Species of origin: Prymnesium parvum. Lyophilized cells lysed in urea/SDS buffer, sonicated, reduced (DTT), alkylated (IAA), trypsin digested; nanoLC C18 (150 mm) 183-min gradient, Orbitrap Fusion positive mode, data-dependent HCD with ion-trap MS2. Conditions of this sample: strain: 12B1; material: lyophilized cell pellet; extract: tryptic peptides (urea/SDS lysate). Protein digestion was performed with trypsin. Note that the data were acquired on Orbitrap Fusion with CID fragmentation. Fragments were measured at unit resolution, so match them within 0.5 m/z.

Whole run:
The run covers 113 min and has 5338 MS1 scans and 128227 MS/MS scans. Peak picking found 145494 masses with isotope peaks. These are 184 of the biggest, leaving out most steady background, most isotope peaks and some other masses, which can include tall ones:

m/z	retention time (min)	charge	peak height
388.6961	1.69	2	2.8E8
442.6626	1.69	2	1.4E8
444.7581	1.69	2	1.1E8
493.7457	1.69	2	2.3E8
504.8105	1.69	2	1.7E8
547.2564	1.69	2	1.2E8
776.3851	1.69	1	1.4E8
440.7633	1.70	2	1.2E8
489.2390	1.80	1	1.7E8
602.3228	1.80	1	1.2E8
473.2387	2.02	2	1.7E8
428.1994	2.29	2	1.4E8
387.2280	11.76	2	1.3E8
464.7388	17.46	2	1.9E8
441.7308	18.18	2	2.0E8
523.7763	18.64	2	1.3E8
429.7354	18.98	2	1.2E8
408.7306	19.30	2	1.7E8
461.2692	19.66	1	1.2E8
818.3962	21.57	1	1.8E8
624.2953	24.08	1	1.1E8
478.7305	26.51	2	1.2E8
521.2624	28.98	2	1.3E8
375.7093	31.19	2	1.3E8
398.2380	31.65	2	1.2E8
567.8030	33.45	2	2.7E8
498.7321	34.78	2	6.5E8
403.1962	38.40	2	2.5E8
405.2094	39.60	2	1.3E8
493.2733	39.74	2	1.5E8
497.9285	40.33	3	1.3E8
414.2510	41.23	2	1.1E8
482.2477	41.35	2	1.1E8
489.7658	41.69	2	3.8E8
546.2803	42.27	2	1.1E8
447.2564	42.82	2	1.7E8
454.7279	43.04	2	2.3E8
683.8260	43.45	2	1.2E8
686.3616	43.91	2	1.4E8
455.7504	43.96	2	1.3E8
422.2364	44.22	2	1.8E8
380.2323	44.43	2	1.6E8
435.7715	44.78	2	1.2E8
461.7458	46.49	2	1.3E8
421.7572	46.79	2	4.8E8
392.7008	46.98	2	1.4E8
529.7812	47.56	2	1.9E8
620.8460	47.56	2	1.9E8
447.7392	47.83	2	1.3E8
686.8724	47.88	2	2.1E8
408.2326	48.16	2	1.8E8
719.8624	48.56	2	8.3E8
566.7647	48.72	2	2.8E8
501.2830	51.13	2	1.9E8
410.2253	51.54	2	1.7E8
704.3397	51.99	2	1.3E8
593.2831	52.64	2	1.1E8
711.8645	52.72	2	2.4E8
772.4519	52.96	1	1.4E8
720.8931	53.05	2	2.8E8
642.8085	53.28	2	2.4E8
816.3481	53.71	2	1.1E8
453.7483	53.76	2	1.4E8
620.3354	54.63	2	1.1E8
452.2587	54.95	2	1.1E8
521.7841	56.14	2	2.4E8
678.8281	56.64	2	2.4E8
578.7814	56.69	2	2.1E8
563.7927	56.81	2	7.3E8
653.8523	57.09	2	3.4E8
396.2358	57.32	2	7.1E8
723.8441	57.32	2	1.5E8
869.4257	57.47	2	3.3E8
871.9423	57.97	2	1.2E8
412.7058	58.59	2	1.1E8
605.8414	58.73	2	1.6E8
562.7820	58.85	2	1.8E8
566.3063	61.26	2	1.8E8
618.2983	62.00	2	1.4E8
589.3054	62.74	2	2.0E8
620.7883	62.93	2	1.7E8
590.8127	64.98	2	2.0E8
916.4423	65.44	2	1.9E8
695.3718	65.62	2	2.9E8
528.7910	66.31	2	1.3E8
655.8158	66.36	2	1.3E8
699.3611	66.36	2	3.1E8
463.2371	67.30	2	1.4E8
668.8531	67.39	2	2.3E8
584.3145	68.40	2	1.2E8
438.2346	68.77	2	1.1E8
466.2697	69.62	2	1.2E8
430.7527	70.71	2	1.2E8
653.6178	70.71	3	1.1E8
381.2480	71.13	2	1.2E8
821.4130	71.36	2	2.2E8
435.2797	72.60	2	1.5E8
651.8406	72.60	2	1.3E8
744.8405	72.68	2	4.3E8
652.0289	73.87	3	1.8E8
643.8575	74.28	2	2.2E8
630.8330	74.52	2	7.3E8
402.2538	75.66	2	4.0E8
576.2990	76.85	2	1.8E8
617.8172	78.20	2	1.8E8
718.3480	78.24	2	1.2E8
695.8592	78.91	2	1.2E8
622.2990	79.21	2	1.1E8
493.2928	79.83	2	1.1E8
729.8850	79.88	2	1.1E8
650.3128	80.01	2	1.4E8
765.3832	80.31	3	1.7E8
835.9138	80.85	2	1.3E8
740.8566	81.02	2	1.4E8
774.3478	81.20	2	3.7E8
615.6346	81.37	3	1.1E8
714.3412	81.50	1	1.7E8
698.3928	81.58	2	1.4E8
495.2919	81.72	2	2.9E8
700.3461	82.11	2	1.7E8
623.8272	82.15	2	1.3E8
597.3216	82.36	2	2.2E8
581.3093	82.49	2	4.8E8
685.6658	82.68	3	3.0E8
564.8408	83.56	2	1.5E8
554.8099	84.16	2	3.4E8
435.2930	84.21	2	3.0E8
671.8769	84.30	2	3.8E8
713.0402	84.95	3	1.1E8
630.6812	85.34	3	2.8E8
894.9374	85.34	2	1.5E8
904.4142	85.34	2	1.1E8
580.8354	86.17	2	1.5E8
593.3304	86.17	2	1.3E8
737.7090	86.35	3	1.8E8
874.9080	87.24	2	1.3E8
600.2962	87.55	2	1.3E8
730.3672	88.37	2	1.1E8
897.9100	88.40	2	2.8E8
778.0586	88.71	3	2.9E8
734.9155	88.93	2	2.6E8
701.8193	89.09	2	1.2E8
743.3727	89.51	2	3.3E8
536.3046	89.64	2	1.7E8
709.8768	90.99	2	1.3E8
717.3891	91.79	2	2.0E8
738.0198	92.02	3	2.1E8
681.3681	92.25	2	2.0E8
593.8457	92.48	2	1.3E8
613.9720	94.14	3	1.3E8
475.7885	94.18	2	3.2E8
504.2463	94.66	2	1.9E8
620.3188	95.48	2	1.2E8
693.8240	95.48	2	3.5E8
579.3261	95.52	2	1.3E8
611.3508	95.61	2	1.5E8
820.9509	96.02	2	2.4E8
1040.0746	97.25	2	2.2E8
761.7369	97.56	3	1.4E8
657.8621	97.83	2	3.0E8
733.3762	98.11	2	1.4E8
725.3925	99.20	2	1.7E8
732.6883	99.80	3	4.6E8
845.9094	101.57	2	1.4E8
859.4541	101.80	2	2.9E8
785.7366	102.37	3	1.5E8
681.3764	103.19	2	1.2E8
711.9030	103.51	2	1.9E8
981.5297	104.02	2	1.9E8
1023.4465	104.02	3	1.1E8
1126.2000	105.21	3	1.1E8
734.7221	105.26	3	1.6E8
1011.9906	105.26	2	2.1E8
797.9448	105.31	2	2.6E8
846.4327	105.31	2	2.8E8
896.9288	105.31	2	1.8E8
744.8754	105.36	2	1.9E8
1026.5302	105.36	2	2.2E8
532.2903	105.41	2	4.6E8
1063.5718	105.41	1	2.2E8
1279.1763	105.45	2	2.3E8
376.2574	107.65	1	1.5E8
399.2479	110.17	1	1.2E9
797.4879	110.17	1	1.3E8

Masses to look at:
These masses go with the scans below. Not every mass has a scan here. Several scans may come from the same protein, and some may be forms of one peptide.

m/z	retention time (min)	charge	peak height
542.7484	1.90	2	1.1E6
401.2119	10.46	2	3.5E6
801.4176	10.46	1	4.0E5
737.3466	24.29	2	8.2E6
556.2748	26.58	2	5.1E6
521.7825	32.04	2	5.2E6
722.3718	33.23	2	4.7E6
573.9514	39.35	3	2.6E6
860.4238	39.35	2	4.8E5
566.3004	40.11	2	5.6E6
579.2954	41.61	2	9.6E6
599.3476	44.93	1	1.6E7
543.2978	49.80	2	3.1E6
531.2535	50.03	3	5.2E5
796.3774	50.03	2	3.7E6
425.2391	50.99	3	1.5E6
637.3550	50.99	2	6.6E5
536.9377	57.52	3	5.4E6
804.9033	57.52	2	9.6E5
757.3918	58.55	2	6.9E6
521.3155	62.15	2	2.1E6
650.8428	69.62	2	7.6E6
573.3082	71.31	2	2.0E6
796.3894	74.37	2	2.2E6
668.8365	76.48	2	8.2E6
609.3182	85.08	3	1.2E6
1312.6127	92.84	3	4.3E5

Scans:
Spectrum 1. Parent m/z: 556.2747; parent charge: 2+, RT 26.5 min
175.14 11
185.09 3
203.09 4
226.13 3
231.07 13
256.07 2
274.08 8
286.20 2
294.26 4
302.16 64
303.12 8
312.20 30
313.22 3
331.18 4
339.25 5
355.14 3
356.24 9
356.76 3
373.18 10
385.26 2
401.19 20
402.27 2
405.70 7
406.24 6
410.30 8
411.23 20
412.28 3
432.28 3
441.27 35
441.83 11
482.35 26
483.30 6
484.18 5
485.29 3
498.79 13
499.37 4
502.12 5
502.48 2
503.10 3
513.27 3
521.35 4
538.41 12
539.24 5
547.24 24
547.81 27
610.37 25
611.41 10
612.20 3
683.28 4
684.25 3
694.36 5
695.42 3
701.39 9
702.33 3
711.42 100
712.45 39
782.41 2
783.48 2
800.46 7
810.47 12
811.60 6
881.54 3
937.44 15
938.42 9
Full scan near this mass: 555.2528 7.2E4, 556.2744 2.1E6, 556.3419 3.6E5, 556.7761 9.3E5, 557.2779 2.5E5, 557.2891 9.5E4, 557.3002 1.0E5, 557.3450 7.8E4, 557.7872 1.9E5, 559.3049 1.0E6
Peak labels: [(175.14, "y(1) +R"), (312.20, "y(2) +H"), (411.23, "y(3) +V"), (482.35, "y(4) +A"), (610.37, "y(5) +Q"), (711.42, "y(6) +T"), (356.24, "y(6) 2+"), (810.47, "y(7) +V"), (881.54, "y(8) +A"), (441.27, "y(8) 2+"), (498.79, "y(9) 2+ +D"), (231.07, "b(2) +DD"), (302.16, "b(3) +A"), (401.19, "b(4) +V"), (701.39, "b(7) +TQA"), (800.46, "b(8) +V"), (937.44, "b(9) +H"), (294.26, "y(2)-H2O"), (694.36, "y(6)-NH3"), (683.28, "b(7)-H2O"), (782.41, "b(8)-H2O"), (203.09, "a(2)"), (274.08, "a(3)"), (373.18, "a(4)"), (547.24, "prec-H2O 2+"), (402.27, "b(4) isotope"), (412.28, "y(3) isotope"), (483.30, "y(4) isotope"), (611.41, "y(5) isotope"), (702.33, "b(7) isotope"), (712.45, "y(6) isotope"), (811.60, "y(7) isotope"), (938.42, "b(9) isotope")]
Candidate peptides:
1. DDAVTQAVHR (99%)
Protein: Uncharacterized protein (AB1Y20_007492, A0AB34IVK8)

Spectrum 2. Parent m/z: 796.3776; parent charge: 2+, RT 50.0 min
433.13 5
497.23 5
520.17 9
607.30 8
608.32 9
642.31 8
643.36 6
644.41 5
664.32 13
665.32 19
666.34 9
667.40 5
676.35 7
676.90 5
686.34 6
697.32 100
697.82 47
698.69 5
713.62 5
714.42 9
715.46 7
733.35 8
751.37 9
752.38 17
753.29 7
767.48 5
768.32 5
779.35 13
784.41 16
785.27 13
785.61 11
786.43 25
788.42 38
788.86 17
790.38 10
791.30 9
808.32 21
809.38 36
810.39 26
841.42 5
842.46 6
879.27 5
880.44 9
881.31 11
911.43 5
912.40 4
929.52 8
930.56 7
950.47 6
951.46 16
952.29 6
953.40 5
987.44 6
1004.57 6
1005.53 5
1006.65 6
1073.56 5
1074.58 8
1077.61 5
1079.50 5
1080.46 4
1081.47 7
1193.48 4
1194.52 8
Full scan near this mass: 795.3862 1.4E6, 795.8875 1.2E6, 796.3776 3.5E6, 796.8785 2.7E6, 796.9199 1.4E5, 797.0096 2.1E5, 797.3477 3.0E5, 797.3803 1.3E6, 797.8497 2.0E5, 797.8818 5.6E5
Peak labels: [(433.13, "y(3) +EER"), (520.17, "y(4) +S"), (607.30, "y(5) +S"), (664.32, "y(6) +G"), (751.37, "y(7) +S"), (808.32, "y(8) +G"), (879.27, "y(9) +A"), (950.47, "y(10) +A"), (1079.50, "y(11) +E"), (642.31, "b(7)"), (784.41, "b(9) +AA"), (841.42, "b(10) +G"), (733.35, "y(7)-H2O"), (790.38, "y(8)-H2O")]
Candidate peptides:
1. AVASALEAAGSGSSEER (99%)
Protein: Uncharacterized protein (AB1Y20_007492, A0AB34IVK8)

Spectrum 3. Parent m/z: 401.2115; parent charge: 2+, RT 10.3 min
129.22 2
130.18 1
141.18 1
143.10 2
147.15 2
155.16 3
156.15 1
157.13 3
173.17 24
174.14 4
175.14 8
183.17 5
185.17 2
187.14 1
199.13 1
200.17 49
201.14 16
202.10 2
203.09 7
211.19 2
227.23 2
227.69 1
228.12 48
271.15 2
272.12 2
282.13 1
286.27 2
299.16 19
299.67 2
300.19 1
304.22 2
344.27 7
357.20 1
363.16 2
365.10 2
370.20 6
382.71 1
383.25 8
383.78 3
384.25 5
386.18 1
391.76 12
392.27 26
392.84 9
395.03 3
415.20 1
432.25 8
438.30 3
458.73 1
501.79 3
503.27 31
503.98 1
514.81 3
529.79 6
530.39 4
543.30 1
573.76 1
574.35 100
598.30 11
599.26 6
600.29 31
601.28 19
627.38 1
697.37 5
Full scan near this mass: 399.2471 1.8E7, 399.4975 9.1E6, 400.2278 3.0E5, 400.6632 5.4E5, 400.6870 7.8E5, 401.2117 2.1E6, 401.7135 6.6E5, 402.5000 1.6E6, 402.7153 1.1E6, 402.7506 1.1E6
Peak labels: [(175.14, "y(1) +R"), (304.22, "y(2) +E"), (432.25, "y(3) +Q"), (503.27, "y(4) +A"), (574.35, "y(5) +A"), (344.27, "y(6) 2+ +L"), (228.12, "b(2) +NL"), (299.16, "b(3) +A"), (370.20, "b(4) +A"), (157.13, "y(1)-H2O"), (200.17, "a(2)"), (392.27, "prec-H2O 2+")]
Candidate peptides:
1. NLAAQER (95%)
Protein: Uncharacterized protein (AB1Y20_007492, A0AB34IVK8)

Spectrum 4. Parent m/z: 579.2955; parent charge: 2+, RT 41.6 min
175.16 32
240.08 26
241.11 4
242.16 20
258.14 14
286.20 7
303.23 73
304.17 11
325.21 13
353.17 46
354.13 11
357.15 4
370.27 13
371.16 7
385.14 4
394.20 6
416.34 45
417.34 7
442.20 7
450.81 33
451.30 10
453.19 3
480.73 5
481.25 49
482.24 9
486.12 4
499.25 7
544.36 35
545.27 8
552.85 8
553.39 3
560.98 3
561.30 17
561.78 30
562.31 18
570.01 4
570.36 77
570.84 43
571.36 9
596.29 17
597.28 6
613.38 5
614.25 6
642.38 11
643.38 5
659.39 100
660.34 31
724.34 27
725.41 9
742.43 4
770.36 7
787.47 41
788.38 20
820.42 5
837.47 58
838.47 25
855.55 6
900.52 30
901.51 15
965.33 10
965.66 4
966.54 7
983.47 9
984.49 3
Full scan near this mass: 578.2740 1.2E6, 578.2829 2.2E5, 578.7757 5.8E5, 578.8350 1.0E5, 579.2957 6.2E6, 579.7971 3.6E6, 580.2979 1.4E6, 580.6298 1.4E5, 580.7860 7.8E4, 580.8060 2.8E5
Peak labels: [(175.16, "y(1) +R"), (303.23, "y(2) +Q"), (416.34, "y(3) +L"), (544.36, "y(4) +Q"), (659.39, "y(5) +D"), (787.47, "y(6) +Q"), (394.20, "y(6) 2+"), (900.52, "y(7) +L"), (450.81, "y(7) 2+"), (258.14, "b(2) +EQ"), (499.25, "b(4) +LQ"), (614.25, "b(5) +D"), (742.43, "b(6) +Q"), (855.55, "b(7) +L"), (983.47, "b(8) +Q"), (286.20, "y(2)-NH3"), (642.38, "y(5)-NH3"), (770.36, "y(6)-NH3"), (240.08, "b(2)-H2O"), (353.17, "b(3)-H2O"), (481.25, "b(4)-H2O"), (596.29, "b(5)-H2O"), (724.34, "b(6)-H2O"), (837.47, "b(7)-H2O"), (570.36, "prec-H2O 2+"), (417.34, "y(3) isotope"), (545.27, "y(4) isotope"), (643.38, "y(5)-NH3 isotope"), (660.34, "y(5) isotope"), (725.41, "b(6)-H2O isotope"), (788.38, "y(6) isotope"), (901.51, "y(7) isotope"), (984.49, "b(8) isotope")]
Candidate peptides:
1. EQLQDQLQR (99%)
Protein: Uncharacterized protein (AB1Y20_007492, A0AB34IVK8)

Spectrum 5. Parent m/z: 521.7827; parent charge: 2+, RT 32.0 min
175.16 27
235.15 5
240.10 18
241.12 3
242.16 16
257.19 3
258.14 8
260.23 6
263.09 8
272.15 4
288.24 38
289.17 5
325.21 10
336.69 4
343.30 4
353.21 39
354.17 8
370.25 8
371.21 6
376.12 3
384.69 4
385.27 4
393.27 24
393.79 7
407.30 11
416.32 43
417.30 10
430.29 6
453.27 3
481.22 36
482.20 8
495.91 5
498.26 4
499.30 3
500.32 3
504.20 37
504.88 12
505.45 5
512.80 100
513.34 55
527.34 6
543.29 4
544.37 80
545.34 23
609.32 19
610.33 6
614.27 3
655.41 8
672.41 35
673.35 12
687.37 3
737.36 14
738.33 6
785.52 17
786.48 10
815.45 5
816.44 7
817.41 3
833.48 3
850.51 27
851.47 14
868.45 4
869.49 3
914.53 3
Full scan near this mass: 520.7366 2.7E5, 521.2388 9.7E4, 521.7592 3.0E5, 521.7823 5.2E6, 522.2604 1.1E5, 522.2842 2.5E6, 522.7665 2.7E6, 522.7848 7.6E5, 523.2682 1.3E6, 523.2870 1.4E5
Peak labels: [(175.16, "y(1) +R"), (288.24, "y(2) +L"), (416.32, "y(3) +Q"), (544.37, "y(4) +Q"), (672.41, "y(5) +Q"), (336.69, "y(5) 2+"), (785.52, "y(6) +L"), (393.27, "y(6) 2+"), (258.14, "b(2) +EQ"), (371.21, "b(3) +L"), (499.30, "b(4) +Q"), (868.45, "b(7) +QQL"), (527.34, "y(4)-NH3"), (655.41, "y(5)-NH3"), (240.10, "b(2)-H2O"), (353.21, "b(3)-H2O"), (481.22, "b(4)-H2O"), (609.32, "b(5)-H2O"), (737.36, "b(6)-H2O"), (850.51, "b(7)-H2O"), (343.30, "a(3)"), (512.80, "prec-H2O 2+"), (417.30, "y(3) isotope"), (482.20, "b(4)-H2O isotope"), (545.34, "y(4) isotope"), (673.35, "y(5) isotope"), (786.48, "y(6) isotope"), (869.49, "b(7) isotope")]
Candidate peptides:
1. EQLQQQLR (99%)
Protein: Uncharacterized protein (AB1Y20_007492, A0AB34IVK8)

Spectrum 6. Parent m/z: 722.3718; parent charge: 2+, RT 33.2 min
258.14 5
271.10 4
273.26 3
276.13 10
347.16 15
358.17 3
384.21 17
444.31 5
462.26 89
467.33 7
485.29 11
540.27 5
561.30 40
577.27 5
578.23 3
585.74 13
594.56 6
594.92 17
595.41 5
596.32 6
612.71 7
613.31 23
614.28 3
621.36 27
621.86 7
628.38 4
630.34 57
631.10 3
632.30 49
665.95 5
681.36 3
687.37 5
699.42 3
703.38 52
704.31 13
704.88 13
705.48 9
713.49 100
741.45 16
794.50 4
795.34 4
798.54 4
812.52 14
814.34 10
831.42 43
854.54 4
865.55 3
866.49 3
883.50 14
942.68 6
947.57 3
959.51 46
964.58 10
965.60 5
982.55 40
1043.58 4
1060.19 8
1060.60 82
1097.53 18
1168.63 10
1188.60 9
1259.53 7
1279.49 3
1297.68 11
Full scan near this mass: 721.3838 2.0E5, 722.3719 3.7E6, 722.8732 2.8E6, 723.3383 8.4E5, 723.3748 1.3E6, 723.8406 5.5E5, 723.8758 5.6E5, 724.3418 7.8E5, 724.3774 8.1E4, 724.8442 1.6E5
Peak labels: [(276.13, "y(2) +EK"), (347.16, "y(3) +A"), (462.26, "y(4) +D"), (561.30, "y(5) +V"), (632.30, "y(6) +A"), (703.38, "y(7) +A"), (831.42, "y(8) +Q"), (959.51, "y(9) +Q"), (1060.60, "y(10) +T"), (1188.60, "y(11) +Q"), (594.92, "y(11) 2+"), (1259.53, "y(12) +A"), (630.34, "y(12) 2+"), (665.95, "y(13) 2+ +A"), (384.21, "b(4)"), (485.29, "b(5) +T"), (613.31, "b(6) +Q"), (741.45, "b(7) +Q"), (812.52, "b(8) +A"), (883.50, "b(9) +A"), (982.55, "b(10) +V"), (1097.53, "b(11) +D"), (1168.63, "b(12) +A"), (1297.68, "b(13) +E"), (258.14, "y(2)-H2O"), (444.31, "y(4)-H2O"), (814.34, "y(8)-NH3"), (1043.58, "y(10)-NH3"), (621.36, "y(12)-H2O 2+"), (467.33, "b(5)-H2O"), (596.32, "b(6)-NH3"), (794.50, "b(8)-H2O"), (795.34, "b(8)-NH3"), (865.55, "b(9)-H2O"), (964.58, "b(10)-H2O"), (713.49, "prec-H2O 2+"), (704.31, "y(7) isotope")]
Candidate peptides:
1. LAAQTQQAAVDAEK (99%)
Protein: Uncharacterized protein (AB1Y20_007492, A0AB34IVK8)

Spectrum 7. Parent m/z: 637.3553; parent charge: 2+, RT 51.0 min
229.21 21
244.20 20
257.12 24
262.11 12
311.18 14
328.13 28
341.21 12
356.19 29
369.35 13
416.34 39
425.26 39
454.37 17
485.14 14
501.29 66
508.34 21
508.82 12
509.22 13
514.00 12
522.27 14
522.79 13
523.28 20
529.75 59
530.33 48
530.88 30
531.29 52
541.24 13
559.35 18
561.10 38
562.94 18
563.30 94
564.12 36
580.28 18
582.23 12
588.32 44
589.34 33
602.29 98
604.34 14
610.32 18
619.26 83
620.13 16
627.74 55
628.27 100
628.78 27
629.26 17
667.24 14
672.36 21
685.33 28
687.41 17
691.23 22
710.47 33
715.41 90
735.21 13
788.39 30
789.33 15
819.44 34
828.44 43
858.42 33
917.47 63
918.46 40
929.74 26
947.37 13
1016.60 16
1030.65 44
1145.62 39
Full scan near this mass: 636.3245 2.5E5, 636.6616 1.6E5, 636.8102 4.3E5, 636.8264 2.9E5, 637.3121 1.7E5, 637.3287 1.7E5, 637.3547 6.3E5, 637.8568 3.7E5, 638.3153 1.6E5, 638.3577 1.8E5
Peak labels: [(416.34, "y(3) +QLR"), (531.29, "y(4) +D"), (602.29, "y(5) +A"), (715.41, "y(6) +L"), (828.44, "y(7) +I"), (1030.65, "y(9) +TT"), (1145.62, "y(10) +D"), (244.20, "b(2) +KD"), (559.35, "b(5) +TTI"), (672.36, "b(6) +L"), (858.42, "b(8) +AD"), (328.13, "b(3)-NH3"), (628.27, "prec-H2O 2+")]
Candidate peptides:
1. KDTTILADQLR (99%)
Protein: Uncharacterized protein (AB1Y20_007492, A0AB34IVK8)

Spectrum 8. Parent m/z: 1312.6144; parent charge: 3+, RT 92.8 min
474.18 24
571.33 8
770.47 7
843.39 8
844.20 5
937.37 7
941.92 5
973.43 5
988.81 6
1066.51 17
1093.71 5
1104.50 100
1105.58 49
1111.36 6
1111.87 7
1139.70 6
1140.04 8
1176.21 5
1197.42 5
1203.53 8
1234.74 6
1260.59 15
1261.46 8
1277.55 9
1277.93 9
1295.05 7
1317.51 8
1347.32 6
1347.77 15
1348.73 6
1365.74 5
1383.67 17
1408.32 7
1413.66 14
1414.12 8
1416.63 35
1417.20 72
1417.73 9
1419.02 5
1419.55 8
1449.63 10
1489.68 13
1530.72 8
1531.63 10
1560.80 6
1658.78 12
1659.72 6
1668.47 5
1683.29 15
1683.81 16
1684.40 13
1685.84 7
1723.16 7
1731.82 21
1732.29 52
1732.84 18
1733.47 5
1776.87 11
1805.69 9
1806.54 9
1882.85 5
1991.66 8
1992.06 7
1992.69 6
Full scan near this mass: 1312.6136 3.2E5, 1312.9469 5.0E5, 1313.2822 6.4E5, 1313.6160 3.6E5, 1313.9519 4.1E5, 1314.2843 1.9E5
Peak labels: [(474.18, "y(5)"), (1104.50, "y(12)"), (1260.59, "y(13) +R"), (1347.77, "y(14) +S"), (1489.68, "y(16) +AA"), (1685.84, "y(18) +PV"), (843.39, "y(18) 2+"), (937.37, "y(20) 2+ +ST"), (973.43, "y(21) 2+ +A"), (1140.04, "y(24) 2+ +FGE"), (1203.53, "y(25) 2+ +Q"), (1277.55, "y(26) 2+ +F"), (1413.66, "y(29) 2+ +SSV"), (1449.63, "y(30) 2+ +A"), (1683.29, "y(34) 2+"), (1882.85, "y(38) 2+"), (571.33, "b(6)"), (1197.42, "b(12)"), (1383.67, "b(14) +SV"), (1530.72, "b(15) +F"), (1805.69, "b(17) +QF"), (1295.05, "b(26) 2+"), (1416.63, "b(28) 2+ +SR"), (1732.29, "b(35) 2+"), (1066.51, "y(23) 2+ or b(21)-H2O 2+"), (1658.78, "b(16) or b(34)-H2O 2+"), (1105.58, "y(12) isotope"), (1261.46, "y(13) isotope"), (1348.73, "y(14) isotope"), (1806.54, "b(17) isotope")]
Candidate peptides:
1. GNNVDAPDQQASSVFQFGEASTPVAASRPPPPGGQPPSSS (90%)
Protein: Uncharacterized protein (AB1Y20_007492, A0AB34IVK8)

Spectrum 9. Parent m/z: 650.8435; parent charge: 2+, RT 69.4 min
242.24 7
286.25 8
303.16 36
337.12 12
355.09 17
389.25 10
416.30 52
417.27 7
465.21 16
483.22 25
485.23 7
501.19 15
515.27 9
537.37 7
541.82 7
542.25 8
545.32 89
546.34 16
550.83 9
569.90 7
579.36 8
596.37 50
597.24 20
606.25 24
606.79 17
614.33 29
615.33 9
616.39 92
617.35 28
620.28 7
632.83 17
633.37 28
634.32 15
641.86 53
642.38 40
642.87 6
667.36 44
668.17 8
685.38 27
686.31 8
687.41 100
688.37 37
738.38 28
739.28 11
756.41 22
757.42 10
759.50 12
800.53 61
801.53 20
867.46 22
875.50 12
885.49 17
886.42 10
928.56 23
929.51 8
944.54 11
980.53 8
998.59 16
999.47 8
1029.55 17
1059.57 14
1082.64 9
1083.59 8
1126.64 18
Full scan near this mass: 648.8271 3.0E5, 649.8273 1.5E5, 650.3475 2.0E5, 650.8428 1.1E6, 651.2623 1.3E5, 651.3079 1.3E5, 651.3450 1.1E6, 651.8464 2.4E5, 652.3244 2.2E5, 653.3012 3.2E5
Peak labels: [(303.16, "y(2) +QR"), (416.30, "y(3) +L"), (545.32, "y(4) +E"), (616.39, "y(5) +A"), (687.41, "y(6) +A"), (800.53, "y(7) +L"), (928.56, "y(8) +Q"), (1029.55, "y(9) +T"), (515.27, "y(9) 2+"), (550.83, "y(10) 2+ +A"), (501.19, "b(5)"), (614.33, "b(6) +L"), (685.38, "b(7) +A"), (756.41, "b(8) +A"), (885.49, "b(9) +E"), (998.59, "b(10) +L"), (1126.64, "b(11) +Q"), (1082.64, "y(10)-H2O"), (541.82, "y(10)-H2O 2+"), (355.09, "b(4)-H2O"), (483.22, "b(5)-H2O"), (596.37, "b(6)-H2O"), (667.36, "b(7)-H2O"), (738.38, "b(8)-H2O"), (867.46, "b(9)-H2O"), (980.53, "b(10)-H2O"), (641.86, "prec-H2O 2+"), (417.27, "y(3) isotope"), (546.34, "y(4) isotope"), (597.24, "b(6)-H2O isotope"), (615.33, "b(6) isotope"), (617.35, "y(5) isotope"), (668.17, "b(7)-H2O isotope"), (686.31, "b(7) isotope"), (688.37, "y(6) isotope"), (739.28, "b(8)-H2O isotope"), (757.42, "b(8) isotope"), (801.53, "y(7) isotope"), (886.42, "b(9) isotope"), (929.51, "y(8) isotope"), (999.47, "b(10) isotope")]
Candidate peptides:
1. EAATQLAAELQR (99%)
Protein: Uncharacterized protein (AB1Y20_007492, A0AB34IVK8)

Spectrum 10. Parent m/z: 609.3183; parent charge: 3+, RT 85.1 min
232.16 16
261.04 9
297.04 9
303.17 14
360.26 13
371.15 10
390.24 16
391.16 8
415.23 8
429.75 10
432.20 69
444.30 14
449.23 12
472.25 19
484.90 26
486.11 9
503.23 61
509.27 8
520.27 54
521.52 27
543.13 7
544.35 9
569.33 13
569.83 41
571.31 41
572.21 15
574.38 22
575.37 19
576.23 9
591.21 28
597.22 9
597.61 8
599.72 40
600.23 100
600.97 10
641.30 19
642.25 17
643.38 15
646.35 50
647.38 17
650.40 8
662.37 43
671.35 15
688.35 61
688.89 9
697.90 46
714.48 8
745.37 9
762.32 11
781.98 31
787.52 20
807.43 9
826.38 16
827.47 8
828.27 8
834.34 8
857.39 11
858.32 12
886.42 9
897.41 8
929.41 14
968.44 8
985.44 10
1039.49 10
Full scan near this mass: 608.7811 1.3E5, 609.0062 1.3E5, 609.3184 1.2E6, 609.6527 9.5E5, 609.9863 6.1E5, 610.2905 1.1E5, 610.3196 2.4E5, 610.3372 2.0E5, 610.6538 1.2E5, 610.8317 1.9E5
Peak labels: [(303.17, "y(2) +QR"), (432.20, "y(3) +E"), (503.23, "y(4) +A"), (574.38, "y(5) +A"), (688.35, "y(6) +N"), (787.52, "y(7) +V"), (429.75, "y(8) 2+ +A"), (929.41, "y(9) +A"), (543.13, "b(5)"), (671.35, "b(6) +Q"), (897.41, "b(8) +LL"), (449.23, "b(8) 2+"), (968.44, "b(9) +A"), (484.90, "b(9) 2+"), (1039.49, "b(10) +A"), (520.27, "b(10) 2+"), (569.83, "b(11) 2+ +V"), (662.37, "b(13) 2+ +NA"), (697.90, "b(14) 2+ +A"), (762.32, "b(15) 2+ +E"), (826.38, "b(16) 2+ +Q"), (415.23, "y(3)-NH3"), (688.89, "b(14)-H2O 2+")]
Candidate peptides:
1. ARADEQLLAAVNAAEQR (99%)
Protein: Uncharacterized protein (AB1Y20_007492, A0AB34IVK8)

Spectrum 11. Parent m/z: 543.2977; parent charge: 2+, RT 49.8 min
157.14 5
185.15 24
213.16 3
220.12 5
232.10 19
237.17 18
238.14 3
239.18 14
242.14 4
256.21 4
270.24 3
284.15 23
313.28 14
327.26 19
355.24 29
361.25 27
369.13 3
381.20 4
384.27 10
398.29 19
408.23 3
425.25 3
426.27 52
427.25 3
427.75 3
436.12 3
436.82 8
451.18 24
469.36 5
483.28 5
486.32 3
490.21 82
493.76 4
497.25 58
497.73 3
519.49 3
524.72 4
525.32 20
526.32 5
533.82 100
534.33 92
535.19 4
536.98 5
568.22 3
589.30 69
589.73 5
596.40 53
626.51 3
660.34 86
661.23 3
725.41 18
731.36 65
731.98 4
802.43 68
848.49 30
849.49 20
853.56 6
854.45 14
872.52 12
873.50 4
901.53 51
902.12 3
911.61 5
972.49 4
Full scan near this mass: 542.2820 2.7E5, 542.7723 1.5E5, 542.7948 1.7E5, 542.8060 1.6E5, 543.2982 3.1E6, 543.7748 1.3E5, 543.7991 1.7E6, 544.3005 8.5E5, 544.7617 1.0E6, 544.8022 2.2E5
Peak labels: [(232.10, "y(2) +GR"), (361.25, "y(3) +E"), (490.21, "y(4) +E"), (589.30, "y(5) +V"), (660.34, "y(6) +A"), (731.36, "y(7) +A"), (802.43, "y(8) +A"), (901.53, "y(9) +V"), (451.18, "y(9) 2+"), (972.49, "y(10) +A"), (185.15, "b(2) +IA"), (284.15, "b(3) +V"), (355.24, "b(4) +A"), (426.27, "b(5) +A"), (497.25, "b(6) +A"), (596.40, "b(7) +V"), (725.41, "b(8) +E"), (854.45, "b(9) +E"), (911.61, "b(10) +G"), (408.23, "b(5)-H2O"), (256.21, "a(3)"), (327.26, "a(4)"), (398.29, "a(5)"), (469.36, "a(6)"), (533.82, "prec-H2O 2+"), (427.25, "b(5) isotope"), (661.23, "y(6) isotope")]
Candidate peptides:
1. IAVAAAVEEGR (99%)
Protein: Uncharacterized protein (AB1Y20_007492, A0AB34IVK8)

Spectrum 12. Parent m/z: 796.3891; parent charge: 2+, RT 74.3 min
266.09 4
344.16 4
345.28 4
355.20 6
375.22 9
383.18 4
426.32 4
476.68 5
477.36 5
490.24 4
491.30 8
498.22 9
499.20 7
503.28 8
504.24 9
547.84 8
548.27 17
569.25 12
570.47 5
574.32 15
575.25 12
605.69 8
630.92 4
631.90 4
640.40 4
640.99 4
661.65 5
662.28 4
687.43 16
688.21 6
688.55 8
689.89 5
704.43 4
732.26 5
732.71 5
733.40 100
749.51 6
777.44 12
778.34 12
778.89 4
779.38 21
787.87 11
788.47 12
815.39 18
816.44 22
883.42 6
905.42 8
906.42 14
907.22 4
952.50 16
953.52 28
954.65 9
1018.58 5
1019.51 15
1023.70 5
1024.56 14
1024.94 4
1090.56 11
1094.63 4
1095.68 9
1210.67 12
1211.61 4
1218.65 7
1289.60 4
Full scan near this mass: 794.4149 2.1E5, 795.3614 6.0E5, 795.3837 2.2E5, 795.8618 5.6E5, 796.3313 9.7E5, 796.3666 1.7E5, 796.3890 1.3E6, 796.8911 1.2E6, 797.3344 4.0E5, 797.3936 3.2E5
Peak labels: [(375.22, "y(3) +AER"), (503.28, "y(4) +Q"), (574.32, "y(5) +A"), (687.43, "y(6) +L"), (815.39, "y(7) +Q"), (952.50, "y(8) +H"), (476.68, "y(8) 2+"), (1094.63, "y(10) +AA"), (548.27, "y(10) 2+"), (383.18, "b(4)"), (498.22, "b(5) +D"), (569.25, "b(6) +A"), (640.40, "b(7) +A"), (777.44, "b(8) +H"), (905.42, "b(9) +Q"), (1018.58, "b(10) +L"), (266.09, "b(3)-H2O"), (355.20, "a(4)")]
Candidate peptides:
1. (pyro)-QTAVDAAHQLAQAER (99%)
Protein: Uncharacterized protein (AB1Y20_007492, A0AB34IVK8)

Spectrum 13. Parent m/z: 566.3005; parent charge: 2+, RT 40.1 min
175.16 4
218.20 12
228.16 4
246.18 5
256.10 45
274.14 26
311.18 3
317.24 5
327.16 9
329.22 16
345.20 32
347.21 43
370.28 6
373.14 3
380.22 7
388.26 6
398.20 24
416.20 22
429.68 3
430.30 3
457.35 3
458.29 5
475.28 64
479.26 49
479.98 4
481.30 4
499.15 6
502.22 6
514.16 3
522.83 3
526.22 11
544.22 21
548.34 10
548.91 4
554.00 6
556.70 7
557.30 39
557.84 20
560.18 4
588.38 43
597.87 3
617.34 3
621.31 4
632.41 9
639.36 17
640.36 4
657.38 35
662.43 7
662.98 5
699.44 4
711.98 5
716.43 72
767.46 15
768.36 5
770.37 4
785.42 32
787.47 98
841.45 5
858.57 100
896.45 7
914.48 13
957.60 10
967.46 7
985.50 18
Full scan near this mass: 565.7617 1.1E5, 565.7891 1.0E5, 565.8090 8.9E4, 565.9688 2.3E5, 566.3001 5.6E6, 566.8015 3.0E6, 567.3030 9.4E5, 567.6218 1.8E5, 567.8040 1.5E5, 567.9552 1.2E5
Peak labels: [(218.20, "y(2) +AK"), (347.21, "y(3) +E"), (475.28, "y(4) +Q"), (588.38, "y(5) +L"), (716.43, "y(6) +Q"), (787.47, "y(7) +A"), (858.57, "y(8) +A"), (957.60, "y(9) +V"), (479.26, "y(9) 2+"), (522.83, "y(10) 2+ +S"), (175.16, "b(2) +SS"), (274.14, "b(3) +V"), (345.20, "b(4) +A"), (416.20, "b(5) +A"), (544.22, "b(6) +Q"), (657.38, "b(7) +L"), (785.42, "b(8) +Q"), (914.48, "b(9) +E"), (985.50, "b(10) +A"), (329.22, "y(3)-H2O"), (457.35, "y(4)-H2O"), (458.29, "y(4)-NH3"), (699.44, "y(6)-NH3"), (770.37, "y(7)-NH3"), (841.45, "y(8)-NH3"), (256.10, "b(3)-H2O"), (327.16, "b(4)-H2O"), (398.20, "b(5)-H2O"), (526.22, "b(6)-H2O"), (639.36, "b(7)-H2O"), (767.46, "b(8)-H2O"), (896.45, "b(9)-H2O"), (967.46, "b(10)-H2O"), (246.18, "a(3)"), (317.24, "a(4)"), (388.26, "a(5)"), (557.30, "prec-H2O 2+")]
Candidate peptides:
1. SSVAAQLQEAK (99%)
Protein: Uncharacterized protein (AB1Y20_007492, A0AB34IVK8)

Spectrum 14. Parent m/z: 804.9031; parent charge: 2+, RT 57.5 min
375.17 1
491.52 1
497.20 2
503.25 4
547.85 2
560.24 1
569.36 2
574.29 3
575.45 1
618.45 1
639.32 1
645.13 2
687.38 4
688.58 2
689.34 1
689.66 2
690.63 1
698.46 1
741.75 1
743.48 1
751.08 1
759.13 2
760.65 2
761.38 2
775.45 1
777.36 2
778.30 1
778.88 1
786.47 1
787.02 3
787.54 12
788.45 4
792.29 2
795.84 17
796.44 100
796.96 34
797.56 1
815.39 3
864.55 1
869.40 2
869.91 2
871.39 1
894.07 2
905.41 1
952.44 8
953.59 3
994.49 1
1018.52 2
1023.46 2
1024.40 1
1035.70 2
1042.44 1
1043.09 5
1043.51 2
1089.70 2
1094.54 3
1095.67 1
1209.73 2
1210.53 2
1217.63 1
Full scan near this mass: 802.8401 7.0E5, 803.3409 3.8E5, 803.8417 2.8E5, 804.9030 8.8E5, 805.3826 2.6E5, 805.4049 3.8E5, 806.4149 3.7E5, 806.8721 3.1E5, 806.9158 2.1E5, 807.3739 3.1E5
Compared with scan 12, this peptide measures about 17.03 Da heavier. Recurring here: scan 12's y(4), y(5), y(6), y(7), y(8) and y(10).
Peak labels: [(503.25, "y(4)"), (574.29, "y(5) +A"), (687.38, "y(6) +L"), (815.39, "y(7) +Q"), (952.44, "y(8) +H"), (1094.54, "y(10) +AA"), (497.20, "b(5)-H2O"), (777.36, "b(8)-NH3"), (1018.52, "b(10)-NH3"), (795.84, "prec-H2O 2+"), (575.45, "y(5) isotope"), (778.30, "b(8)-NH3 isotope"), (953.59, "y(8) isotope"), (1095.67, "y(10) isotope")]
Candidate peptides:
1. QTAVDAAHQLAQAER (99%)
Protein: Uncharacterized protein (AB1Y20_007492, A0AB34IVK8)

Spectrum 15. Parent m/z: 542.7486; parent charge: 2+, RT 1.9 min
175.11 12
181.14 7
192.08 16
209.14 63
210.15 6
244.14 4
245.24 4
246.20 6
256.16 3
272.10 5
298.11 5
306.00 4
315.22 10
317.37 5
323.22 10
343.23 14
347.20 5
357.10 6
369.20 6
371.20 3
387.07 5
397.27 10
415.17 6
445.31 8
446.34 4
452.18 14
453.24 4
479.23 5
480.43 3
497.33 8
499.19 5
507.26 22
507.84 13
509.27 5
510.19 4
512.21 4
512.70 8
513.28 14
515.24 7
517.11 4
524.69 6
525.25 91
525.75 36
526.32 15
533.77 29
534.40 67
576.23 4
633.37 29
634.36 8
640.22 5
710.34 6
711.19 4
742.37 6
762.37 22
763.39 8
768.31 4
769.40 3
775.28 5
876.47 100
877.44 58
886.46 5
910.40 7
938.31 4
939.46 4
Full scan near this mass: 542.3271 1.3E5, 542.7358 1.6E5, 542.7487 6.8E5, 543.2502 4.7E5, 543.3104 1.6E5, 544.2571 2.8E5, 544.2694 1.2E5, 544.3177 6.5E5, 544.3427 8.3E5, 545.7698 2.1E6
Peak labels: [(175.11, "y(1) +R"), (246.20, "y(2) +A"), (445.31, "y(4) +QA"), (633.37, "y(6) +GM"), (762.37, "y(7) +E"), (876.47, "y(8) +N"), (507.26, "y(9) 2+ +H"), (209.14, "b(2) +AH"), (323.22, "b(3) +N"), (452.18, "b(4) +E"), (509.27, "b(5) +G"), (640.22, "b(6) +M"), (768.31, "b(7) +Q"), (910.40, "b(9) +AA"), (192.08, "b(2)-NH3"), (181.14, "a(2)"), (533.77, "prec-H2O 2+"), (453.24, "b(4) isotope"), (634.36, "y(6) isotope"), (763.39, "y(7) isotope"), (877.44, "y(8) isotope")]
Candidate peptides:
1. AHNEGMQAAR (99%)
Protein: Uncharacterized protein (AB1Y20_007492, A0AB34IVK8)

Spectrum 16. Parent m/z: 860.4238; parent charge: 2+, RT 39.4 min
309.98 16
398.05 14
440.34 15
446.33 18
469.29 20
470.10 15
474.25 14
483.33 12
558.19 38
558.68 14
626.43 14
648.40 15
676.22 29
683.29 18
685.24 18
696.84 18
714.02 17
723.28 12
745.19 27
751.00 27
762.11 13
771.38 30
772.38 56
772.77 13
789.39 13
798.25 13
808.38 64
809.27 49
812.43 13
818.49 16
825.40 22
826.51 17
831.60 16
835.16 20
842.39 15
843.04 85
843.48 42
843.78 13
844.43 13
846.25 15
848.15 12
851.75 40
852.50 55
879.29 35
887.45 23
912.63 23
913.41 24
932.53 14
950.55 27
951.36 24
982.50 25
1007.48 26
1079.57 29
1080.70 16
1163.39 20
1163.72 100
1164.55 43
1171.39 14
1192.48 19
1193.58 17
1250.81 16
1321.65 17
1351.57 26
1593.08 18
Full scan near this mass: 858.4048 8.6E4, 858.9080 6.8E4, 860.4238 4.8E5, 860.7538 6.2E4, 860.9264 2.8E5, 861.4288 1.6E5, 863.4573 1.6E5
Against scan 2, the neutral mass is about 128.09 Da heavier. Recurring here: that scan's y(8), y(9), y(10) and y(11). Moved by the same mass: that scan's b(9) to 912.63 (b(10) here).
Peak labels: [(808.38, "y(8)"), (879.29, "y(9) +A"), (950.55, "y(10) +A"), (1079.57, "y(11) +E"), (1192.48, "y(12) +L"), (676.22, "y(14) 2+ +SA"), (912.63, "b(10)"), (932.53, "y(10)-H2O"), (440.34, "b(5)-NH3 or y(9) 2+"), (851.75, "prec-H2O 2+"), (1080.70, "y(11) isotope"), (1193.58, "y(12) isotope")]
Candidate peptides:
1. KAVASALEAAGSGSSEER (90%)
Protein: Uncharacterized protein (AB1Y20_007492, A0AB34IVK8)

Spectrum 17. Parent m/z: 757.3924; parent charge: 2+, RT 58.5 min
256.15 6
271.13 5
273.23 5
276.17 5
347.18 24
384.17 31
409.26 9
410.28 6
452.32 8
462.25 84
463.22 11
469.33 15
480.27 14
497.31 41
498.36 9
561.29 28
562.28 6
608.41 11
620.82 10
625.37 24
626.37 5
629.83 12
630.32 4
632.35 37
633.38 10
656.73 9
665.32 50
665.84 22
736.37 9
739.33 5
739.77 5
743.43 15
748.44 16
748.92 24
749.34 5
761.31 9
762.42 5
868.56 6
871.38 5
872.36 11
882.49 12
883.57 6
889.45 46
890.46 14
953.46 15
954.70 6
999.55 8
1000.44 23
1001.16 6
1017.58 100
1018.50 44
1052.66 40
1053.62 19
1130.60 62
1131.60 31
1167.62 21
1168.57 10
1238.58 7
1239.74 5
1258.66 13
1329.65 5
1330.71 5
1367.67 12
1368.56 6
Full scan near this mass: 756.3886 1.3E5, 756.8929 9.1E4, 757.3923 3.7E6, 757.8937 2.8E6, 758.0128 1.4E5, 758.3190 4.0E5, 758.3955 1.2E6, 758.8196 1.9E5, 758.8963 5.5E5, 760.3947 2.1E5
Peak labels: [(276.17, "y(2) +EK"), (347.18, "y(3) +A"), (462.25, "y(4) +D"), (561.29, "y(5) +V"), (632.35, "y(6) +A"), (761.31, "y(7) +E"), (889.45, "y(8) +Q"), (1017.58, "y(9) +Q"), (1130.60, "y(10) +I"), (1258.66, "y(11) +Q"), (629.83, "y(11) 2+"), (1329.65, "y(12) +A"), (665.32, "y(12) 2+"), (256.15, "b(3) +LAA"), (384.17, "b(4) +Q"), (497.31, "b(5) +I"), (625.37, "b(6) +Q"), (882.49, "b(8) +QE"), (953.46, "b(9) +A"), (1052.66, "b(10) +V"), (1167.62, "b(11) +D"), (1238.58, "b(12) +A"), (1367.67, "b(13) +E"), (743.43, "y(7)-H2O"), (871.38, "y(8)-H2O"), (872.36, "y(8)-NH3"), (999.55, "y(9)-H2O"), (1000.44, "y(9)-NH3"), (620.82, "y(11)-H2O 2+"), (480.27, "b(5)-NH3"), (608.41, "b(6)-NH3"), (736.37, "b(7)-NH3"), (469.33, "a(5)"), (748.44, "prec-H2O 2+"), (463.22, "y(4) isotope"), (498.36, "b(5) isotope"), (562.28, "y(5) isotope"), (626.37, "b(6) isotope"), (633.38, "y(6) isotope"), (762.42, "y(7) isotope"), (883.57, "b(8) isotope"), (890.46, "y(8) isotope"), (1018.50, "y(9) isotope"), (1053.62, "b(10) isotope"), (1131.60, "y(10) isotope"), (1168.57, "b(11) isotope"), (1239.74, "b(12) isotope"), (1330.71, "y(12) isotope"), (1368.56, "b(13) isotope")]
Candidate peptides:
1. LAAQIQQEAVDAEK (99%)
Protein: Uncharacterized protein (AB1Y20_007492, A0AB34IVK8)

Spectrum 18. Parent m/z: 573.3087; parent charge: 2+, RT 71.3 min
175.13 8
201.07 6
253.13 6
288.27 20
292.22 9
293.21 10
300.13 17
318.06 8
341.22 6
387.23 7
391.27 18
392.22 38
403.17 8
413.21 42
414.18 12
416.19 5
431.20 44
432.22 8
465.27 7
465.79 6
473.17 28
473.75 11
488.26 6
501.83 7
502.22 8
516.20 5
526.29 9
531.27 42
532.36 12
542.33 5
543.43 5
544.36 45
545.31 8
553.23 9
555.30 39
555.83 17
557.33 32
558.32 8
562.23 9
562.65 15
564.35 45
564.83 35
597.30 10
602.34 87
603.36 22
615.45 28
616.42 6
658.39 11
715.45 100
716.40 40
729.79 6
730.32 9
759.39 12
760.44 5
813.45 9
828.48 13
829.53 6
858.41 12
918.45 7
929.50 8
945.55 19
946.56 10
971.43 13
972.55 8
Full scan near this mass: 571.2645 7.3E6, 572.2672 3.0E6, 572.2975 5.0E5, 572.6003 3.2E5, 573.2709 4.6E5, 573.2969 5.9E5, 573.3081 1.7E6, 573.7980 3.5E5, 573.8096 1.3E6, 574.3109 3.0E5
Compared with scan 7, the neutral mass is about 128.09 Da lighter. Shared peaks include scan 7's y(3), y(4), y(5), y(6) and y(7). Shifted by that mass: scan 7's b(5) to 431.20 (b(4) here), b(6) to 544.36 (b(5) here), b(8) to 730.32 (b(7) here).
Peak labels: [(175.13, "y(1) +R"), (288.27, "y(2) +L"), (416.19, "y(3) +Q"), (531.27, "y(4) +D"), (602.34, "y(5) +A"), (715.45, "y(6) +L"), (828.48, "y(7) +I"), (929.50, "y(8) +T"), (465.27, "y(8) 2+"), (318.06, "b(3) +DTT"), (431.20, "b(4) +I"), (544.36, "b(5) +L"), (615.45, "b(6) +A"), (730.32, "b(7) +D"), (858.41, "b(8) +Q"), (971.43, "b(9) +L"), (300.13, "b(3)-H2O"), (413.21, "b(4)-H2O"), (526.29, "b(5)-H2O"), (597.30, "b(6)-H2O"), (403.17, "a(4)"), (564.35, "prec-H2O 2+"), (414.18, "b(4)-H2O isotope"), (432.22, "b(4) isotope"), (532.36, "y(4) isotope"), (545.31, "b(5) isotope"), (603.36, "y(5) isotope"), (616.42, "b(6) isotope"), (716.40, "y(6) isotope"), (829.53, "y(7) isotope"), (972.55, "b(9) isotope")]
Candidate peptides:
1. DTTILADQLR (99%)
Protein: Uncharacterized protein (AB1Y20_007492, A0AB34IVK8)

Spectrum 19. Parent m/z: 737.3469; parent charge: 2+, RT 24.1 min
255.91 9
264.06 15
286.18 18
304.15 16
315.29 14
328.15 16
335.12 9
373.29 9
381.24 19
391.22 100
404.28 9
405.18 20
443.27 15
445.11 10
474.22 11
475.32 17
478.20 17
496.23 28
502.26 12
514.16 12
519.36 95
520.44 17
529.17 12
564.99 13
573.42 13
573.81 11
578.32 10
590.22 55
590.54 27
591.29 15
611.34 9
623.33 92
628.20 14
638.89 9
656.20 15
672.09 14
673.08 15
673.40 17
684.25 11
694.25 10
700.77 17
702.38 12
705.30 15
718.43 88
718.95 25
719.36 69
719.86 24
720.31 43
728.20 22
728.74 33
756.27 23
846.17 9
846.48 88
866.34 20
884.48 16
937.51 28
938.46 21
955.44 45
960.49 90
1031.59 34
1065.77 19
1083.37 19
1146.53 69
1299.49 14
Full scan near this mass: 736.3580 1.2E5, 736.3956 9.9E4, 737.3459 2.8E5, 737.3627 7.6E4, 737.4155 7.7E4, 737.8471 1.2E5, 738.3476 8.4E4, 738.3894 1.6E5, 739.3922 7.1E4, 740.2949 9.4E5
Peak labels: [(304.15, "y(2) +ER"), (391.22, "y(3) +S"), (519.36, "y(4) +Q"), (590.22, "y(5) +A"), (718.43, "y(6) +Q"), (846.48, "y(7) +Q"), (960.49, "y(8) +N"), (1031.59, "y(9) +A"), (1146.53, "y(10) +D"), (573.81, "y(10) 2+"), (623.33, "y(11) 2+ +V"), (673.08, "y(12) 2+ +V"), (328.15, "b(3) +EVV"), (443.27, "b(4) +D"), (514.16, "b(5) +A"), (628.20, "b(6) +N"), (756.27, "b(7) +Q"), (884.48, "b(8) +Q"), (955.44, "b(9) +A"), (1083.37, "b(10) +Q"), (1299.49, "b(12) +SE"), (286.18, "y(2)-H2O"), (373.29, "y(3)-H2O"), (502.26, "y(4)-NH3"), (496.23, "b(5)-H2O"), (611.34, "b(6)-NH3"), (866.34, "b(8)-H2O"), (937.51, "b(9)-H2O"), (728.74, "prec-H2O 2+"), (520.44, "y(4) isotope")]
Candidate peptides:
1. EVVDANQQAQSER (99%)
Protein: Uncharacterized protein (AB1Y20_007492, A0AB34IVK8)

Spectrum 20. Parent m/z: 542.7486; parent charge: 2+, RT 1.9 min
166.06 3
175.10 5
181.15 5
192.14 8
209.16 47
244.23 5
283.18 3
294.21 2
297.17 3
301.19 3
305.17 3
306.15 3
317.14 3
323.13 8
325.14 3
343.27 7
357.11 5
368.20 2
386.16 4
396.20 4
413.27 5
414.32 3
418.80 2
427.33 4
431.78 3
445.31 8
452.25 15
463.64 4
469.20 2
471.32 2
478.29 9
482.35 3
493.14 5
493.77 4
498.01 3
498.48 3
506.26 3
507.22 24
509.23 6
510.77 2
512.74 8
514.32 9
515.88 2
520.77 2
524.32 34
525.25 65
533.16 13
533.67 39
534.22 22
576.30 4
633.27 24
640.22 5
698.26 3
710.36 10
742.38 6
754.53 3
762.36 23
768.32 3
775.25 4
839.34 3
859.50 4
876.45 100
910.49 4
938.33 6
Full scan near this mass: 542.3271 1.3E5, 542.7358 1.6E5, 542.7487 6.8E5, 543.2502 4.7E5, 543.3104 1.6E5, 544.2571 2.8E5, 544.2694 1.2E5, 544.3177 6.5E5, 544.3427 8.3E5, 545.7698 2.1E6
Same precursor as scan 15 and at about the same time. Recurring here: scan 15's b(7), b(9), y(1), y(4), y(6), y(7), y(8) and y(9) 2+.
Peak labels: [(175.10, "y(1) +R"), (445.31, "y(4) +QAA"), (576.30, "y(5) +M"), (633.27, "y(6) +G"), (762.36, "y(7) +E"), (876.45, "y(8) +N"), (507.22, "y(9) 2+ +H"), (209.16, "b(2) +AH"), (323.13, "b(3) +N"), (452.25, "b(4) +E"), (509.23, "b(5) +G"), (640.22, "b(6) +M"), (768.32, "b(7) +Q"), (839.34, "b(8) +A"), (910.49, "b(9) +A"), (427.33, "y(4)-H2O"), (859.50, "y(8)-NH3"), (305.17, "b(3)-H2O"), (181.15, "a(2)"), (533.67, "prec-H2O 2+")]
Candidate peptides:
1. AHNEGMQAAR (99%)
Protein: Uncharacterized protein (AB1Y20_007492, A0AB34IVK8)

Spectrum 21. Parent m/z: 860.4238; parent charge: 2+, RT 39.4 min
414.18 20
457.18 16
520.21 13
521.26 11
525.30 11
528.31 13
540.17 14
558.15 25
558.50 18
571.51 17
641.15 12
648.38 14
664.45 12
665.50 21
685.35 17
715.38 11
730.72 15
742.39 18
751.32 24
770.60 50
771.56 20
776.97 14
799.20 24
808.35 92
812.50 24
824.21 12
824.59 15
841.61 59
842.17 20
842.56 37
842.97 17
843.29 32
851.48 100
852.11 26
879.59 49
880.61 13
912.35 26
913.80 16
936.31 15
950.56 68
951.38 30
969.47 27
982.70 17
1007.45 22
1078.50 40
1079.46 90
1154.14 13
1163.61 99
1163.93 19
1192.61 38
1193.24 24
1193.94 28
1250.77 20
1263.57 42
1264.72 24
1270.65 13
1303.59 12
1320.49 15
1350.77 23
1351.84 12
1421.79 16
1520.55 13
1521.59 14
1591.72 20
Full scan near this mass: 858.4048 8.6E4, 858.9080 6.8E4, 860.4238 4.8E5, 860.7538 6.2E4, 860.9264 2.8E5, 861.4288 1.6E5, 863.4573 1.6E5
Same precursor as scan 16 and at about the same time. Shared peaks include that scan's b(10), y(8), y(9), y(10), y(11) and y(12).
Peak labels: [(520.21, "y(4)"), (664.45, "y(6) +GS"), (751.32, "y(7) +S"), (808.35, "y(8) +G"), (879.59, "y(9) +A"), (950.56, "y(10) +A"), (1079.46, "y(11) +E"), (1192.61, "y(12) +L"), (1263.57, "y(13) +A"), (1350.77, "y(14) +S"), (1421.79, "y(15) +A"), (1520.55, "y(16) +V"), (1591.72, "y(17) +A"), (457.18, "b(5)"), (528.31, "b(6) +A"), (770.60, "b(8) +LE"), (841.61, "b(9) +A"), (912.35, "b(10) +A"), (969.47, "b(11) +G"), (824.59, "b(9)-NH3"), (1270.65, "b(15)-NH3"), (742.39, "a(8)"), (851.48, "prec-H2O 2+"), (771.56, "b(8) isotope"), (880.61, "y(9) isotope"), (951.38, "y(10) isotope"), (1264.72, "y(13) isotope"), (1351.84, "y(14) isotope"), (1521.59, "y(16) isotope")]
Candidate peptides:
1. KAVASALEAAGSGSSEER (99%)
Protein: Uncharacterized protein (AB1Y20_007492, A0AB34IVK8)

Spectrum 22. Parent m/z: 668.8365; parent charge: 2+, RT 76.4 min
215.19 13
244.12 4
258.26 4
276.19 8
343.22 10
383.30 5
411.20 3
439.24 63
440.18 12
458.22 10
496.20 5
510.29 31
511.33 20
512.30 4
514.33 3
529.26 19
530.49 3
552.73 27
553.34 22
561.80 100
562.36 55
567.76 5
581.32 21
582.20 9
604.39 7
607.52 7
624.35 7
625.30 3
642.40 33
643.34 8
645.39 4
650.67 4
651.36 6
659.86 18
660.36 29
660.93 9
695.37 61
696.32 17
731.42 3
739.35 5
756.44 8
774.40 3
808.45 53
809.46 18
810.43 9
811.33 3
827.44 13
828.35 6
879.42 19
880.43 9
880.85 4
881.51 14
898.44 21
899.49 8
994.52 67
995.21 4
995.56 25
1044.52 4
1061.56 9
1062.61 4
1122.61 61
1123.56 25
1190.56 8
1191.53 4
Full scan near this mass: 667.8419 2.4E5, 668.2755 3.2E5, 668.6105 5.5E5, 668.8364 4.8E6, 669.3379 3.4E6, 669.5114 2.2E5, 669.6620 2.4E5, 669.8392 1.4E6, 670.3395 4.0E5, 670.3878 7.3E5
Peak labels: [(276.19, "y(2) +EK"), (439.24, "y(3) +Y"), (510.29, "y(4) +A"), (581.32, "y(5) +A"), (695.37, "y(6) +N"), (808.45, "y(7) +L"), (879.42, "y(8) +A"), (994.52, "y(9) +D"), (1122.61, "y(10) +Q"), (561.80, "y(10) 2+"), (215.19, "b(2) +TL"), (343.22, "b(3) +Q"), (458.22, "b(4) +D"), (529.26, "b(5) +A"), (642.40, "b(6) +L"), (756.44, "b(7) +N"), (827.44, "b(8) +A"), (898.44, "b(9) +A"), (1061.56, "b(10) +Y"), (1190.56, "b(11) +E"), (258.26, "y(2)-H2O"), (624.35, "b(6)-H2O"), (739.35, "b(7)-NH3"), (881.51, "b(9)-NH3"), (1044.52, "b(10)-NH3"), (659.86, "prec-H2O 2+"), (582.20, "y(5) isotope"), (643.34, "b(6) isotope"), (696.32, "y(6) isotope"), (828.35, "b(8) isotope"), (880.43, "y(8) isotope"), (899.49, "b(9) isotope"), (1062.61, "b(10) isotope"), (1123.56, "y(10) isotope"), (1191.53, "b(11) isotope")]
Candidate peptides:
1. TLQDALNAAYEK (99%)
Protein: Uncharacterized protein (AB1Y20_007492, A0AB34IVK8)

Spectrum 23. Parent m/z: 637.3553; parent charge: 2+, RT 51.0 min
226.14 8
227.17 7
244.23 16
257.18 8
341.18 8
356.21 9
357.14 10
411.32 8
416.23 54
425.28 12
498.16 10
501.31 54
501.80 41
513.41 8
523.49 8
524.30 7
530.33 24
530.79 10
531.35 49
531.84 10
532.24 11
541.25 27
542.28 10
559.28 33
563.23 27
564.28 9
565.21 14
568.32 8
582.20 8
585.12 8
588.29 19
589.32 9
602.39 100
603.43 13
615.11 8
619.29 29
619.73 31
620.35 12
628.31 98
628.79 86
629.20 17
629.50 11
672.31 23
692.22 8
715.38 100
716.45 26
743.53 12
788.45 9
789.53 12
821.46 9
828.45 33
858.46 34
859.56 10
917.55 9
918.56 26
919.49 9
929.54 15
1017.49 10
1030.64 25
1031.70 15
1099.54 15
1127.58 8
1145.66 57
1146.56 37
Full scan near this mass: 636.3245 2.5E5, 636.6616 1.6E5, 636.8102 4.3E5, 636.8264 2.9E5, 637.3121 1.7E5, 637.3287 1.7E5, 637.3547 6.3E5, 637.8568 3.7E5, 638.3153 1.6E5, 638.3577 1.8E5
The same precursor as scan 7 and at about the same time. The peaks in common include scan 7's b(8), y(3), y(4), y(5), y(6), y(7), y(9) and y(10).
Peak labels: [(416.23, "y(3) +QLR"), (531.35, "y(4) +D"), (602.39, "y(5) +A"), (715.38, "y(6) +L"), (828.45, "y(7) +I"), (929.54, "y(8) +T"), (1030.64, "y(9) +T"), (1145.66, "y(10) +D"), (244.23, "b(2) +KD"), (559.28, "b(5) +TTI"), (672.31, "b(6) +L"), (743.53, "b(7) +A"), (858.46, "b(8) +D"), (1099.54, "b(10) +QL"), (513.41, "y(4)-H2O"), (1127.58, "y(10)-H2O"), (226.14, "b(2)-H2O"), (628.31, "prec-H2O 2+"), (603.43, "y(5) isotope"), (716.45, "y(6) isotope"), (859.56, "b(8) isotope"), (1031.70, "y(9) isotope"), (1146.56, "y(10) isotope")]
Candidate peptides:
1. KDTTILADQLR (99%)
Protein: Uncharacterized protein (AB1Y20_007492, A0AB34IVK8)

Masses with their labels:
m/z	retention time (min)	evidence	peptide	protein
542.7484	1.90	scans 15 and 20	AHNEGMQAAR	Uncharacterized protein (A0AB34IVK8)
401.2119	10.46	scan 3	NLAAQER	Uncharacterized protein (A0AB34IVK8)
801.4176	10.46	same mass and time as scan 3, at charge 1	NLAAQER	Uncharacterized protein (A0AB34IVK8)
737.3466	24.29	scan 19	EVVDANQQAQSER	Uncharacterized protein (A0AB34IVK8)
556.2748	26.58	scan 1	DDAVTQAVHR	Uncharacterized protein (A0AB34IVK8)
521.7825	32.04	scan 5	EQLQQQLR	Uncharacterized protein (A0AB34IVK8)
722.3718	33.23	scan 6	LAAQTQQAAVDAEK	Uncharacterized protein (A0AB34IVK8)
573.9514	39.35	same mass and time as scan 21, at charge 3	KAVASALEAAGSGSSEER	Uncharacterized protein (A0AB34IVK8)
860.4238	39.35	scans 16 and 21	KAVASALEAAGSGSSEER	Uncharacterized protein (A0AB34IVK8)
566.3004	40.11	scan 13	SSVAAQLQEAK	Uncharacterized protein (A0AB34IVK8)
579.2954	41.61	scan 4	EQLQDQLQR	Uncharacterized protein (A0AB34IVK8)
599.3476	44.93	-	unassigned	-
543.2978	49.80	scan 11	IAVAAAVEEGR	Uncharacterized protein (A0AB34IVK8)
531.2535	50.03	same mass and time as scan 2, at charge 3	AVASALEAAGSGSSEER	Uncharacterized protein (A0AB34IVK8)
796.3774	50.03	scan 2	AVASALEAAGSGSSEER	Uncharacterized protein (A0AB34IVK8)
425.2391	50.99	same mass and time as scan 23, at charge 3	KDTTILADQLR	Uncharacterized protein (A0AB34IVK8)
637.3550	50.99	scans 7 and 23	KDTTILADQLR	Uncharacterized protein (A0AB34IVK8)
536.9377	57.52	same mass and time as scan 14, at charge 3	QTAVDAAHQLAQAER	Uncharacterized protein (A0AB34IVK8)
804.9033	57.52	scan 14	QTAVDAAHQLAQAER	Uncharacterized protein (A0AB34IVK8)
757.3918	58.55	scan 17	LAAQIQQEAVDAEK	Uncharacterized protein (A0AB34IVK8)
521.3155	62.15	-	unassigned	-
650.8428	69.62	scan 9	EAATQLAAELQR	Uncharacterized protein (A0AB34IVK8)
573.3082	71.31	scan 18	DTTILADQLR	Uncharacterized protein (A0AB34IVK8)
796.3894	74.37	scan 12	(pyro)-QTAVDAAHQLAQAER	Uncharacterized protein (A0AB34IVK8)
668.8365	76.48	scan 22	TLQDALNAAYEK	Uncharacterized protein (A0AB34IVK8)
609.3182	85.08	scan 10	ARADEQLLAAVNAAEQR	Uncharacterized protein (A0AB34IVK8)
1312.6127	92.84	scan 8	GNNVDAPDQQASSVFQFGEASTPVAASRPPPPGGQPPSSS	Uncharacterized protein (A0AB34IVK8)

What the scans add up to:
- Scans 1, 2, 3, 4, 5, 6, 7, 8, 9, 10, 11, 12, 13, 14, 15, 16, 17, 18, 19, 20, 21, 22 and 23: 19 peptides of Uncharacterized protein (AB1Y20_007492, A0AB34IVK8). These scans cover residues 191-207, 222-231, 279-289, 339-351, 356-372, 449-466, 508-537, 547-558, 575-589, 621-634, 647-660, 725-735, 769-778 and 877-916 of its 916 residues.